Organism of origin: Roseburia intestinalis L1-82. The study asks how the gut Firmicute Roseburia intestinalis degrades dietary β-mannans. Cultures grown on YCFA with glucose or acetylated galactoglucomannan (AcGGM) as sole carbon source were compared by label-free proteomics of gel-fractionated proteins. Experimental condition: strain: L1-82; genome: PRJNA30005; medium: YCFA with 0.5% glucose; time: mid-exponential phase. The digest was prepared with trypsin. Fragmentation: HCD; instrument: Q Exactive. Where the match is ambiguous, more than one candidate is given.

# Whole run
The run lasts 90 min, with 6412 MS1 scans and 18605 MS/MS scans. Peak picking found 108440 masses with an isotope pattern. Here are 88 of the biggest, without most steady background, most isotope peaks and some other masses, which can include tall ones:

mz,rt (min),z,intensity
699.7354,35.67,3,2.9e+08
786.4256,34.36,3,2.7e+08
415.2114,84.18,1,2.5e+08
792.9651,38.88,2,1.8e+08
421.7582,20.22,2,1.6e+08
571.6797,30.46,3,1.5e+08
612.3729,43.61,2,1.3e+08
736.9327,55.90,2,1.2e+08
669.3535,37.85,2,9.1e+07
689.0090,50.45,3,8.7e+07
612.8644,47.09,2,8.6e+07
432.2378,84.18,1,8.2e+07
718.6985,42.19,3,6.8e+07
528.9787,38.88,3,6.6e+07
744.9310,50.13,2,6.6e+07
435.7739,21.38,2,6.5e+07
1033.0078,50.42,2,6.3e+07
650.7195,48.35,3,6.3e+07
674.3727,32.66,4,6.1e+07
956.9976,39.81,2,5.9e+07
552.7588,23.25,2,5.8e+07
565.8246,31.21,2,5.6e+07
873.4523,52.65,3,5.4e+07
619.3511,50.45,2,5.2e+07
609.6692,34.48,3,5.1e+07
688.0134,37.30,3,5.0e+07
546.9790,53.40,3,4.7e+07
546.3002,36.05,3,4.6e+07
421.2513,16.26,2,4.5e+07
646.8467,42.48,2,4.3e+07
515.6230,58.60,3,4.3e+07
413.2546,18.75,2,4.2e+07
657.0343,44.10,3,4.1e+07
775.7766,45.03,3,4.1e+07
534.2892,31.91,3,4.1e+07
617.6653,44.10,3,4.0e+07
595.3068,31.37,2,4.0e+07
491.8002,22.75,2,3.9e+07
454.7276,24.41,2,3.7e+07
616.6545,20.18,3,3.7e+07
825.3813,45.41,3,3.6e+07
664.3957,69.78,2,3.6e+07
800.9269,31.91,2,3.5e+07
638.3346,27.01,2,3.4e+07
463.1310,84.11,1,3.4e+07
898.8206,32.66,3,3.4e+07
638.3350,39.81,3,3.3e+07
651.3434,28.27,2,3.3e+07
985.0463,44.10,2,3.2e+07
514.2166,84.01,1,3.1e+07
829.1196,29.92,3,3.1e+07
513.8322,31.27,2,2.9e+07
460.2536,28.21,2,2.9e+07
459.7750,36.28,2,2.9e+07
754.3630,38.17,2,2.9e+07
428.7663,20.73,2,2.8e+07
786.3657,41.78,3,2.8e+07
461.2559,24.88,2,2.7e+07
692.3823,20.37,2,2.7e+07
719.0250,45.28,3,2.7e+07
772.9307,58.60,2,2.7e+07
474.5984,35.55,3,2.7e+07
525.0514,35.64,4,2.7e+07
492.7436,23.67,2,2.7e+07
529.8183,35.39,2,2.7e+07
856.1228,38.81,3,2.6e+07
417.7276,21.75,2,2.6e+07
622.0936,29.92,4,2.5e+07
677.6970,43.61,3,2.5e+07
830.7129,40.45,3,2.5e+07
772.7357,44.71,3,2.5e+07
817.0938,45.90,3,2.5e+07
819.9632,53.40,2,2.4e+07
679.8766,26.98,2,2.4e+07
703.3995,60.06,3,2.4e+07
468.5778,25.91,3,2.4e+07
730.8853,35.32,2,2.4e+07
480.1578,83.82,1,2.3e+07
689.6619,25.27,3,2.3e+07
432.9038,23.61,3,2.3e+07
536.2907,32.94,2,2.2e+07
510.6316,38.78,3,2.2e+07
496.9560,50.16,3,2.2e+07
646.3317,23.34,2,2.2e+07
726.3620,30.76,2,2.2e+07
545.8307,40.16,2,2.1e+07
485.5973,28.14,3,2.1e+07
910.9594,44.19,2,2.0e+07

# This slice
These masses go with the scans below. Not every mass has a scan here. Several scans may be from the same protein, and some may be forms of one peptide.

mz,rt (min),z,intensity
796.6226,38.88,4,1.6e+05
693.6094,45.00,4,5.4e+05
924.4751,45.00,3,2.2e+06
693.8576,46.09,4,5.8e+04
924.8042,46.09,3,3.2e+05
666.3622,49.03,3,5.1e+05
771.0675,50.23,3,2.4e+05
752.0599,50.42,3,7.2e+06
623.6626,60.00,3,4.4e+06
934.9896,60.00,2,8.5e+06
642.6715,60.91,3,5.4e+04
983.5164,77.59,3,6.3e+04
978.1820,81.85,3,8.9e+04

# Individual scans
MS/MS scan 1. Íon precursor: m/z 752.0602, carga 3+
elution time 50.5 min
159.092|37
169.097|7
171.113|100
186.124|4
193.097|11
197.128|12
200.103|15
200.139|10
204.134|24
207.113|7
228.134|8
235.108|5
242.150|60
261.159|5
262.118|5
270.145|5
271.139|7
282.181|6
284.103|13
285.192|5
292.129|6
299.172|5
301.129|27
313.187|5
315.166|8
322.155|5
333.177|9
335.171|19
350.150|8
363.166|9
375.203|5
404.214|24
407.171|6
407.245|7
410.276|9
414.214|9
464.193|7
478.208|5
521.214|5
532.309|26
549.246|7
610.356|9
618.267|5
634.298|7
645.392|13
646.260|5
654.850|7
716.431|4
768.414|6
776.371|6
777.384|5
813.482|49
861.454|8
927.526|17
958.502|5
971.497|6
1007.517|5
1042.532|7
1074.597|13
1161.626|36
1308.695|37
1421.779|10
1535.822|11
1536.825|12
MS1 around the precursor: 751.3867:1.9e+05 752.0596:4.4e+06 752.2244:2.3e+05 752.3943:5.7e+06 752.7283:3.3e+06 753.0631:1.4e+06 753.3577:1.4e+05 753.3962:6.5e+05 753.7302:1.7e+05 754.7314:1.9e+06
Candidate peptides:
1. AVAAGYWNLFSFNPALKAEGK (prob. 99%)
Assigned peaks: 159.092 (W immonium) | 169.097 (int. PA) | 171.113 (b2) | 186.124 (y2-H2O) | 200.103 (int. AAG) | 200.139 (int. KA) | 204.134 (y2) | 207.113 (int. FS-CO) | 228.134 (int. NL) | 235.108 (int. FS) | 242.150 (b3) | 261.159 (int. LF) | 262.118 (int. FN) | 282.181 (int. PAL) | 285.192 (a4) | 292.129 (int. AGY) | 299.172 (int. VAAG) | 301.129 (int. WN) | 313.187 (b4) | 315.166 (y3-H2O) | 322.155 (int. YW-CO) | 333.177 (y3) | 350.150 (int. YW) | 363.166 (int. AAGY) | 375.203 (int. NLF) | 404.214 (y4) | 407.171 (int. GYW) | 407.245 (y8++) | 410.276 (int. PALK) | 414.214 (int. WNL) | 464.193 (int. YWN) | 478.208 (int. AGYW) | 521.214 (int. GYWN) | 532.309 (y5) | 610.356 (int. PALKAE) | 645.392 (y6) | 654.850 (y12++) | 716.431 (y7) | 768.414 (y14++) | 813.482 (y8) | 861.454 (y15++) | 927.526 (y9) | 971.497 (y17++) | 1042.532 (y19++) | 1074.597 (y10) | 1161.626 (y11) | 1308.695 (y12) | 1421.779 (y13) | 1535.822 (y14) | 1536.825 (y14 M+1)

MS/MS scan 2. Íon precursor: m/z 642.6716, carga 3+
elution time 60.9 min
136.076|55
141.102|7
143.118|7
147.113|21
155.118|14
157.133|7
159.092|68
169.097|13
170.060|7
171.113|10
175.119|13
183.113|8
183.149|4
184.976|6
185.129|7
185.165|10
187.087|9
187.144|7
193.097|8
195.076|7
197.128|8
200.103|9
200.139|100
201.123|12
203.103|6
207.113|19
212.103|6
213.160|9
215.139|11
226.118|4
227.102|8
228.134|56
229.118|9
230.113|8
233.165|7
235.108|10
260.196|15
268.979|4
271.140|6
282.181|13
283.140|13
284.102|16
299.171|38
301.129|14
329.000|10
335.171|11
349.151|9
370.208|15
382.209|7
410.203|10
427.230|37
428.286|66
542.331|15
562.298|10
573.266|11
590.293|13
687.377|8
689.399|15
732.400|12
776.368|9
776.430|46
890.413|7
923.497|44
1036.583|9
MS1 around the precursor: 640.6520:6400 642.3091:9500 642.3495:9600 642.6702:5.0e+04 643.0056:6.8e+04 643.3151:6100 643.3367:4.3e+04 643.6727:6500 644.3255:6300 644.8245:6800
Candidate peptides:
1. (+57.02)-AVAAGYWNLFSFNPALK (prob. 75%)
Assigned peaks: 136.076 (Y immonium) | 141.102 (int. PA-CO) | 143.118 (int. VA-CO) | 147.113 (y1) | 157.133 (int. AL-CO) | 159.092 (W immonium) | 169.097 (int. PA) | 171.113 (int. VA) | 185.129 (int. AL) | 200.103 (int. AAG) | 200.139 (a2) | 207.113 (int. FS-CO) | 212.103 (int. NP) | 228.134 (b2) | 235.108 (int. FS) | 260.196 (y2) | 282.181 (int. PAL) | 283.140 (int. NPA) | 299.171 (b3) | 301.129 (int. WN) | 349.151 (int. SFN) | 370.208 (b4) | 427.230 (b5) | 428.286 (y4) | 542.331 (y5) | 562.298 (a6) | 590.293 (b6) | 689.399 (y6) | 776.368 (b7) | 776.430 (y7) | 890.413 (b8) | 923.497 (y8) | 1036.583 (y9)

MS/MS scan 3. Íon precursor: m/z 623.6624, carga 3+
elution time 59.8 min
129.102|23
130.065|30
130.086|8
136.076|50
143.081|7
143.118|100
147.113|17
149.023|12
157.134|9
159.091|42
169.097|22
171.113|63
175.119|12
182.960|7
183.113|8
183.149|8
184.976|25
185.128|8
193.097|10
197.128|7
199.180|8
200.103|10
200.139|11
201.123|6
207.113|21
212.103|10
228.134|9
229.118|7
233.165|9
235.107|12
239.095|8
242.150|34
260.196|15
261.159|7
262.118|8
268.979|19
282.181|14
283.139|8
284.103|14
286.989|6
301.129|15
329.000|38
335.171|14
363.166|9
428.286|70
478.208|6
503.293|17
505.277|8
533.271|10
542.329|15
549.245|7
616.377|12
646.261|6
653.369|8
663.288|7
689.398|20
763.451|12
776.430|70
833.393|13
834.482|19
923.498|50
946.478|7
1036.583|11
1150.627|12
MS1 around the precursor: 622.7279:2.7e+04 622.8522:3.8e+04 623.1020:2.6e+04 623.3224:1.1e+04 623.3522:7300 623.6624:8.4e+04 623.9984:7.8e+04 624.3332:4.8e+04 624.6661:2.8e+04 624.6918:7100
Compared with scan 1, this peptide measures about 385.19 Da lighter. Shared peaks include that scan's b2 and b3. Moved by the same mass: scan 1's y5 to 147.113 (y1 here), y6 to 260.196 (y2 here), y8 to 428.286 (y4 here), y9 to 542.329 (y5 here), y10 to 689.398 (y6 here).
Candidate peptides:
1. AVAAGYWNLFSFNPALK (prob. 99%)
Assigned peaks: 129.102 (y1-H2O) | 130.086 (y1-NH3) | 136.076 (Y immonium) | 143.081 (int. AA) | 143.118 (a2) | 147.113 (y1) | 157.134 (int. AL-CO) | 159.091 (W immonium) | 169.097 (int. PA) | 171.113 (b2) | 185.128 (int. AL) | 200.103 (int. AAG) | 200.139 (int. NL-CO) | 207.113 (int. FS-CO) | 212.103 (int. NP) | 228.134 (int. NL) | 233.165 (int. LF-CO) | 235.107 (int. FS) | 242.150 (b3) | 260.196 (y2) | 261.159 (int. LF) | 262.118 (int. FN) | 282.181 (int. PAL) | 283.139 (int. NPA) | 301.129 (int. WN) | 363.166 (int. AAGY) | 428.286 (y4) | 478.208 (int. AGYW) | 505.277 (a6) | 533.271 (b6) | 542.329 (y5) | 689.398 (y6) | 776.430 (y7) | 833.393 (b8) | 923.498 (y8) | 946.478 (b9) | 1036.583 (y9) | 1150.627 (y10)

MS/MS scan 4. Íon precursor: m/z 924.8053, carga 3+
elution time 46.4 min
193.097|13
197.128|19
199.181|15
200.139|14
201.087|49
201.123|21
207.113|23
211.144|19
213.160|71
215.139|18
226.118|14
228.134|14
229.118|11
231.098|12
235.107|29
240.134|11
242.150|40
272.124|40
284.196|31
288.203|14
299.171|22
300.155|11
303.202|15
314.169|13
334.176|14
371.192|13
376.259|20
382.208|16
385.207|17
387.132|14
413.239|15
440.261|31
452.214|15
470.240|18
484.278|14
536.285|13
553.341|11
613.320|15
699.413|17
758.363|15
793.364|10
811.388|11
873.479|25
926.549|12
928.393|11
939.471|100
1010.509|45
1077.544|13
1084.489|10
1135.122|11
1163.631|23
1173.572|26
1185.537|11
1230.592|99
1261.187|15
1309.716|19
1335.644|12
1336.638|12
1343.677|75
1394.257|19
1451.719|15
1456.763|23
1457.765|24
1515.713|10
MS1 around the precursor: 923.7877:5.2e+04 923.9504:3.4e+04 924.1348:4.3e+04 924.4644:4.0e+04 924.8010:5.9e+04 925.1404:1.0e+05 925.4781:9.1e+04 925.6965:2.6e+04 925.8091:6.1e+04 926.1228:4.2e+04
Candidate peptides:
1. VLAEAEAYN(+0.98)GPSLIIGYAPC(+57.02)ELHGVK (prob. 85%)
Assigned peaks: 201.087 (int. AE) | 201.123 (int. SL) | 207.113 (int. AY-CO) | 213.160 (b2) | 235.107 (int. AY) | 272.124 (int. AEA) | 284.196 (b3) | 303.202 (y3) | 314.169 (int. LAE) | 334.176 (int. IGY) | 385.207 (int. LAEA) | 387.132 (int. PC(+57.02)E) | 413.239 (b4) | 440.261 (y4) | 470.240 (y8++) | 484.278 (b5) | 553.341 (y5) | 613.320 (b6) | 939.471 (y8) | 1010.509 (y9) | 1173.572 (y10) | 1185.537 (b12-H2O) | 1230.592 (y11) | 1343.677 (y12) | 1456.763 (y13) | 1457.765 (y13 M+1)

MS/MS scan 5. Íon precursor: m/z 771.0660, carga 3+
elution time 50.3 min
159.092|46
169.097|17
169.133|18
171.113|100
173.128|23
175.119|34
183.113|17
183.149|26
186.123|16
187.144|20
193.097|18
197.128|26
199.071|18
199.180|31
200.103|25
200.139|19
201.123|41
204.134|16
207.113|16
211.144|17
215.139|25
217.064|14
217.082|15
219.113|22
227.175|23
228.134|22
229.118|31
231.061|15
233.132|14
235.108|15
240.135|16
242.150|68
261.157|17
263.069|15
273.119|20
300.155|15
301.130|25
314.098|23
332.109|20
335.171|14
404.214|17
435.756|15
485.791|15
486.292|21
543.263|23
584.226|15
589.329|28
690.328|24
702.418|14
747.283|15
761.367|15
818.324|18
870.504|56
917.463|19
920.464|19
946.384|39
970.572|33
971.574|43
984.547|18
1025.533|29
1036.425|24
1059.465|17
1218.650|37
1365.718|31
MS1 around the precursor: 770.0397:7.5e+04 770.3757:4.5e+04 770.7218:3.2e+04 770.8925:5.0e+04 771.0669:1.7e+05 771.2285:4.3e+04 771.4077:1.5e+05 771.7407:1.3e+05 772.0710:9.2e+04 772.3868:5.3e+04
Against scan 1, this peptide measures about 57.02 Da heavier. Shared peaks include that scan's b2, b3, y2 and y4. Shifted by that mass, divided by the ion's charge: that scan's y5 to 589.329, y6 to 702.418, y8 to 870.504, y8++ to 435.756, y9 to 984.547.
Candidate peptides:
1. AVAAGYWNLFSFNPALK(+57.02)AEGK (prob. 70%)
Assigned peaks: 159.092 (W immonium) | 171.113 (b2) | 186.123 (y2-H2O) | 200.103 (int. AAG) | 204.134 (y2) | 242.150 (b3) | 404.214 (y4) | 435.756 (y8++) | 589.329 (y5) | 702.418 (y6) | 870.504 (y8) | 984.547 (y9) | 1218.650 (y11) | 1365.718 (y12)

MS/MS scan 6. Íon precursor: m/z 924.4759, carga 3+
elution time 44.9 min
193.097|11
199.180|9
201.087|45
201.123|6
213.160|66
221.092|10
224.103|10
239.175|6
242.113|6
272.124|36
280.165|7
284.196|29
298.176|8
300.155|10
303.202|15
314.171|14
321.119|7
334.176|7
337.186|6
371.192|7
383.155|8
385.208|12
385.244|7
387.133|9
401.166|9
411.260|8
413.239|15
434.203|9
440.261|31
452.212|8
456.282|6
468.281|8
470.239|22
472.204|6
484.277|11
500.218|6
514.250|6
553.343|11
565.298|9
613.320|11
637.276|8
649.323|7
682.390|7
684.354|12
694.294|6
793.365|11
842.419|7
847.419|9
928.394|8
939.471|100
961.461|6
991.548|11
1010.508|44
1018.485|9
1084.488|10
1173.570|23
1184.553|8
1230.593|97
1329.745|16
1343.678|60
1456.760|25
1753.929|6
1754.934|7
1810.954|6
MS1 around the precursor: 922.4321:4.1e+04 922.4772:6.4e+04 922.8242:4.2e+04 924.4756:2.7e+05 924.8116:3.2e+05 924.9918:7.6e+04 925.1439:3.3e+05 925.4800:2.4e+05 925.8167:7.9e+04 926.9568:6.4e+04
Relative to scan 4, this peptide measures about 0.99 Da lighter. Shared peaks include that scan's y5, y8, y8++, y9, y10, y11, y12 and y13.
Candidate peptides:
1. VLAEAEAYNGPSLIIGYAPC(+57.02)ELHGVK (prob. 99%)
Assigned peaks: 193.097 (int. GY-CO) | 201.087 (int. AE) | 201.123 (int. SL) | 213.160 (b2) | 221.092 (int. GY) | 224.103 (int. GPS-H2O) | 242.113 (int. GPS) | 272.124 (int. AEA) | 280.165 (int. PSL-H2O) | 284.196 (b3) | 298.176 (int. PSL) | 303.202 (y3) | 314.171 (int. LAE) | 334.176 (int. IGY) | 385.208 (int. LAEA) | 385.244 (a4) | 387.133 (int. PC(+57.02)E) | 401.166 (int. AEAE) | 411.260 (int. PSLI) | 413.239 (b4) | 440.261 (y4) | 456.282 (a5) | 470.239 (y8++) | 484.277 (b5) | 500.218 (int. PC(+57.02)EL) | 553.343 (y5) | 613.320 (b6) | 637.276 (int. PC(+57.02)ELH) | 682.390 (y6) | 684.354 (b7) | 694.294 (int. PC(+57.02)ELHG) | 842.419 (y7) | 847.419 (b8) | 939.471 (y8) | 961.461 (b9) | 1010.508 (y9) | 1018.485 (b10) | 1173.570 (y10) | 1184.553 (b12-H2O) | 1230.593 (y11) | 1343.678 (y12) | 1456.760 (y13) | 1753.929 (y16) | 1754.934 (y16 M+1) | 1810.954 (y17)

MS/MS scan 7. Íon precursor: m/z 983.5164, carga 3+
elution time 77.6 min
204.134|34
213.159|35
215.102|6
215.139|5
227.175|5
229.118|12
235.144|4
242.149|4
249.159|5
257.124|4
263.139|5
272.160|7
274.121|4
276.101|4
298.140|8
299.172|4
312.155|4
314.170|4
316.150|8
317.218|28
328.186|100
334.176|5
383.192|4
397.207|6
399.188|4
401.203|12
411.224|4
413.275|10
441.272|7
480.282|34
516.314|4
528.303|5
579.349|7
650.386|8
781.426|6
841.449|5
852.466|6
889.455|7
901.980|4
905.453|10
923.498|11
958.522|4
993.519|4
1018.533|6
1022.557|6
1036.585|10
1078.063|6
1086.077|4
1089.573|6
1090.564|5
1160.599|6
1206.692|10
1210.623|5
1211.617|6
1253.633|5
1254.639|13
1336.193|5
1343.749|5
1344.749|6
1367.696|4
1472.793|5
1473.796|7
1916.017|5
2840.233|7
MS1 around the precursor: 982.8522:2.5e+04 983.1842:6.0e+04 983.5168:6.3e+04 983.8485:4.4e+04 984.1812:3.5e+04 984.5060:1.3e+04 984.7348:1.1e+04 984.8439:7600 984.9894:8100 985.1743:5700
Candidate peptides:
1. SLAEIAMSYGYVYVAQIALGANM(+15.99)AQAVK (prob. 90%)
Assigned peaks: 272.160 (b3) | 317.218 (y3) | 383.192 (b4-H2O) | 401.203 (b4) | 516.314 (y5) | 841.449 (y9-CH4SO) | 905.453 (y9) | 1018.533 (y10) | 1089.573 (y11)

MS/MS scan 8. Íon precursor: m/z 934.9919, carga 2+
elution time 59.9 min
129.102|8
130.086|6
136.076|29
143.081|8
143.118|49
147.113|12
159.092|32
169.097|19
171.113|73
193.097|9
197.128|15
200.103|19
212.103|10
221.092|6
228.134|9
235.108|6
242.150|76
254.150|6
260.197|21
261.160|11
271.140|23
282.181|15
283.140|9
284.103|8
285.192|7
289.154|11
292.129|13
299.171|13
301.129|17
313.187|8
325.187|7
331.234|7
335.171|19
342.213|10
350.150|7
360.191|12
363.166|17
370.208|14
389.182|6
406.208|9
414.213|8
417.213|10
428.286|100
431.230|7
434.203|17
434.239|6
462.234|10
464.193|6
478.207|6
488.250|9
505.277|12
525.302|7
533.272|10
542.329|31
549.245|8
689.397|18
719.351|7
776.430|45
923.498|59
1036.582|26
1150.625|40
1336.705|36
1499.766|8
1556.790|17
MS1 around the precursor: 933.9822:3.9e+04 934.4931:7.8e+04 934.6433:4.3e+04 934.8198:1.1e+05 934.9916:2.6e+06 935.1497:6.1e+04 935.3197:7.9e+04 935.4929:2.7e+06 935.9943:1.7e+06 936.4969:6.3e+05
The same neutral mass as scan 3, in a different charge state and at about the same time. Recurring here: that scan's y2, y4, y5, y6, y7, y8, y9 and y10.
Candidate peptides:
1. AVAAGYWNLFSFNPALK (prob. 99%)
Assigned peaks: 129.102 (y1-H2O) | 130.086 (y1-NH3) | 136.076 (Y immonium) | 143.081 (int. AA) | 143.118 (a2) | 147.113 (y1) | 159.092 (W immonium) | 169.097 (int. PA) | 171.113 (b2) | 193.097 (int. GY-CO) | 200.103 (int. AAG) | 212.103 (int. NP) | 221.092 (int. GY) | 228.134 (int. NL) | 235.108 (int. FS) | 242.150 (b3) | 260.197 (y2) | 261.160 (int. LF) | 282.181 (int. PAL) | 283.140 (int. NPA) | 285.192 (a4) | 292.129 (int. AGY) | 299.171 (int. VAAG) | 301.129 (int. WN) | 313.187 (b4) | 331.234 (y3) | 342.213 (a5) | 350.150 (int. YW) | 363.166 (int. AAGY) | 370.208 (b5) | 414.213 (int. WNL) | 428.286 (y4) | 462.234 (int. NLFS) | 464.193 (int. YWN) | 478.207 (int. AGYW) | 505.277 (a6) | 525.302 (y5-NH3) | 533.272 (b6) | 542.329 (y5) | 689.397 (y6) | 719.351 (b7) | 776.430 (y7) | 923.498 (y8) | 1036.582 (y9) | 1150.625 (y10) | 1336.705 (y11) | 1499.766 (y12) | 1556.790 (y13)

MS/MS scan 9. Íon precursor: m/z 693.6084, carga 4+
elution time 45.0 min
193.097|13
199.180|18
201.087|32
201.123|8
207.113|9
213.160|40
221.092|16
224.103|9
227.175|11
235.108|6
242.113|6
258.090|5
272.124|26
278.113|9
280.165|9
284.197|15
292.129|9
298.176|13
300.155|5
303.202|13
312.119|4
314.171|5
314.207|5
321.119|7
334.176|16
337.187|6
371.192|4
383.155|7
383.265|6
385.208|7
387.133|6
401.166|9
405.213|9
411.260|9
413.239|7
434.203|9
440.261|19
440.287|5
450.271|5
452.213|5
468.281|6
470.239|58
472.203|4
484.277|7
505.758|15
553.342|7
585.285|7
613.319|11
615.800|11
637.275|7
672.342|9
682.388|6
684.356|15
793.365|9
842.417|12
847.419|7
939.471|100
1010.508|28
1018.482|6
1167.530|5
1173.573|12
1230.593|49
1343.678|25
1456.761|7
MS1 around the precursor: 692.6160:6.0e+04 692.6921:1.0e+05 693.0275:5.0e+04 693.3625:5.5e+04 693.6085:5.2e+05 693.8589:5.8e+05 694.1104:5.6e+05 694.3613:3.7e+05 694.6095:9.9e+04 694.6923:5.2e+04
The same neutral mass as scan 6, at another charge and at about the same time. Recurring here: that scan's y7, y8, y8++, y9, y10, y11, y12 and y13.
Candidate peptides:
1. VLAEAEAYNGPSLIIGYAPC(+57.02)ELHGVK (prob. 99%)
Assigned peaks: 193.097 (int. GY-CO) | 199.180 (int. LI-CO) | 201.087 (int. AE) | 201.123 (int. SL) | 207.113 (int. AY-CO) | 213.160 (b2) | 221.092 (int. GY) | 224.103 (int. GPS-H2O) | 227.175 (int. LI) | 235.108 (int. AY) | 242.113 (int. GPS) | 258.090 (int. PC(+57.02)) | 272.124 (int. AEA) | 278.113 (int. YN) | 280.165 (int. PSL-H2O) | 284.197 (b3) | 292.129 (int. GYA) | 298.176 (int. PSL) | 303.202 (y3) | 314.171 (int. LAE) | 314.207 (int. SLI) | 334.176 (int. IGY) | 385.208 (int. LAEA) | 387.133 (int. PC(+57.02)E) | 401.166 (int. AEAE) | 405.213 (int. IGYA) | 411.260 (int. PSLI) | 413.239 (b4) | 440.261 (y4) | 470.239 (y8++) | 484.277 (b5) | 505.758 (y9++) | 553.342 (y5) | 613.319 (b6) | 615.800 (y11++) | 637.275 (int. PC(+57.02)ELH) | 672.342 (y12++) | 682.388 (y6) | 684.356 (b7) | 842.417 (y7) | 847.419 (b8) | 939.471 (y8) | 1010.508 (y9) | 1018.482 (b10) | 1173.573 (y10) | 1230.593 (y11) | 1343.678 (y12) | 1456.761 (y13)

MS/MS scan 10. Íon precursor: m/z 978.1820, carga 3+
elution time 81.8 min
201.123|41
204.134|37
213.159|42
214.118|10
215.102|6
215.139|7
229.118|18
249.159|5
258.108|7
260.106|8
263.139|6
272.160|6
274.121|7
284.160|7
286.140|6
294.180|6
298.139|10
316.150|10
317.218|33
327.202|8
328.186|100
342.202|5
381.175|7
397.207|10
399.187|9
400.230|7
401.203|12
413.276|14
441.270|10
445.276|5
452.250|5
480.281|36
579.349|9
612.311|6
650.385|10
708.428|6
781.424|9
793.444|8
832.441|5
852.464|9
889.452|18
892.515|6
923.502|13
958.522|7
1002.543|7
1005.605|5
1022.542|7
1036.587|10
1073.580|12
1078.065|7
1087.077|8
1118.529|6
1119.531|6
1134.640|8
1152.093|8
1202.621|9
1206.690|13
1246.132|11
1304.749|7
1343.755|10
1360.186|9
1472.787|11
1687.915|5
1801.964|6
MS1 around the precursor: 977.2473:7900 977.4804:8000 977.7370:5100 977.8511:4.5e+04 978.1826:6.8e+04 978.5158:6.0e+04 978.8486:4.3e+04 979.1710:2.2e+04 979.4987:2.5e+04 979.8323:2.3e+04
Relative to scan 7, the neutral mass is about 16.00 Da lighter. The peaks in common include that scan's b3, b4 and y3. Shifted by that mass: scan 7's y9 to 889.452, y10 to 1002.543, y11 to 1073.580.
Candidate peptides:
1. SLAEIAMSYGYVYVAQIALGANMAQAVK (prob. 90%)
Assigned peaks: 201.123 (b2) | 272.160 (b3) | 317.218 (y3) | 401.203 (b4) | 445.276 (y4) | 832.441 (y8) | 889.452 (y9) | 1002.543 (y10) | 1073.580 (y11)

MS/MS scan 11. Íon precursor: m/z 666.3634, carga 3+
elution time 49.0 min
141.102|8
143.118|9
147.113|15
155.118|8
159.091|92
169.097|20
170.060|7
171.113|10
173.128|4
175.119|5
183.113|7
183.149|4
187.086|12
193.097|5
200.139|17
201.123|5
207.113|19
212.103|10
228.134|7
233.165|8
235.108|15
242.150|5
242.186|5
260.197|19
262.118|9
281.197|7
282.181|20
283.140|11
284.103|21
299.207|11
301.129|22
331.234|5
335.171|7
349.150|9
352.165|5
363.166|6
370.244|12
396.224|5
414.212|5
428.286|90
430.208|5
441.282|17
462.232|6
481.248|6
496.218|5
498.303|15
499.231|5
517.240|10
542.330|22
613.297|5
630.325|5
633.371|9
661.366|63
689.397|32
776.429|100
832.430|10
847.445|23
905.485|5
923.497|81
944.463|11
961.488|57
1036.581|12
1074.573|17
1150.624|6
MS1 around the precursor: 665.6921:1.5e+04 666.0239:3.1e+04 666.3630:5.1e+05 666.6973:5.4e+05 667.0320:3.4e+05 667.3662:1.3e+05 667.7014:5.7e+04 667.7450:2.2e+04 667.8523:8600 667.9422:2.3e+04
Against scan 8, this peptide measures about 128.10 Da heavier. Shared peaks include that scan's y3, y4, y5, y6, y7, y8, y9 and y10. Shifted by that mass: scan 8's b2 to 299.207 (b3 here), b3 to 370.244 (b4 here), b4 to 441.282 (b5 here), b5 to 498.303 (b6 here), b6 to 661.366 (b7 here).
Candidate peptides:
1. KAVAAGYWNLFSFNPALK (prob. 99%)
Assigned peaks: 141.102 (b3-H2O++) | 143.118 (int. AV-CO) | 147.113 (y1) | 159.091 (W immonium) | 169.097 (int. PA) | 171.113 (int. AV) | 183.113 (b2-NH3) | 200.139 (b2) | 207.113 (int. FS-CO) | 212.103 (int. NP) | 228.134 (int. NL) | 235.108 (int. FS) | 242.150 (int. AVA) | 242.186 (y2-H2O) | 260.197 (y2) | 262.118 (int. FN) | 281.197 (b3-H2O) | 282.181 (b3-NH3) | 283.140 (int. NPA) | 299.207 (b3) | 301.129 (int. WN) | 331.234 (y3) | 349.150 (int. SFN) | 363.166 (int. AAGY) | 370.244 (b4) | 396.224 (int. NPAL) | 414.212 (int. WNL) | 428.286 (y4) | 430.208 (int. FNPA) | 441.282 (b5) | 462.232 (int. NLFS) | 481.248 (b9++) | 496.218 (int. FSFN) | 498.303 (b6) | 542.330 (y5) | 633.371 (a7) | 661.366 (b7) | 689.397 (y6) | 776.429 (y7) | 847.445 (b8) | 905.485 (y8-H2O) | 923.497 (y8) | 944.463 (b9-NH3) | 961.488 (b9) | 1036.581 (y9) | 1074.573 (b10) | 1150.624 (y10)

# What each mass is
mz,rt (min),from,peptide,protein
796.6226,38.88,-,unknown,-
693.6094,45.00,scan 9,VLAEAEAYNGPSLIIGYAPC(+57.02)ELHGVK,nifJ
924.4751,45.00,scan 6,VLAEAEAYNGPSLIIGYAPC(+57.02)ELHGVK,nifJ
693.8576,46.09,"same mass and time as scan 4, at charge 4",VLAEAEAYN(+0.98)GPSLIIGYAPC(+57.02)ELHGVK,nifJ
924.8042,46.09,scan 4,VLAEAEAYN(+0.98)GPSLIIGYAPC(+57.02)ELHGVK,nifJ
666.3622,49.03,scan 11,KAVAAGYWNLFSFNPALK,nifJ
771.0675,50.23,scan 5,AVAAGYWNLFSFNPALK(+57.02)AEGK (uncertain),"nifJ, if the peptide is right"
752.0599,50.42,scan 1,AVAAGYWNLFSFNPALKAEGK,nifJ
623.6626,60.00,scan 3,AVAAGYWNLFSFNPALK,nifJ
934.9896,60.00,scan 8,AVAAGYWNLFSFNPALK,nifJ
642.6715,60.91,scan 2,(+57.02)-AVAAGYWNLFSFNPALK (uncertain),"nifJ, if the peptide is right"
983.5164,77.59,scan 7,SLAEIAMSYGYVYVAQIALGANM(+15.99)AQAVK,nifJ
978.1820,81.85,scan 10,SLAEIAMSYGYVYVAQIALGANMAQAVK,nifJ

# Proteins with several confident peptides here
- Scans 1, 3, 4, 6, 7, 8, 9, 10 and 11: 5 peptides of Pyruvate:ferredoxin oxidoreductase (nifJ, C7GD83). These scans cover residues 1034-1087 and 1099-1120 of its 1181 residues. Scans 2 and 5 may belong here too.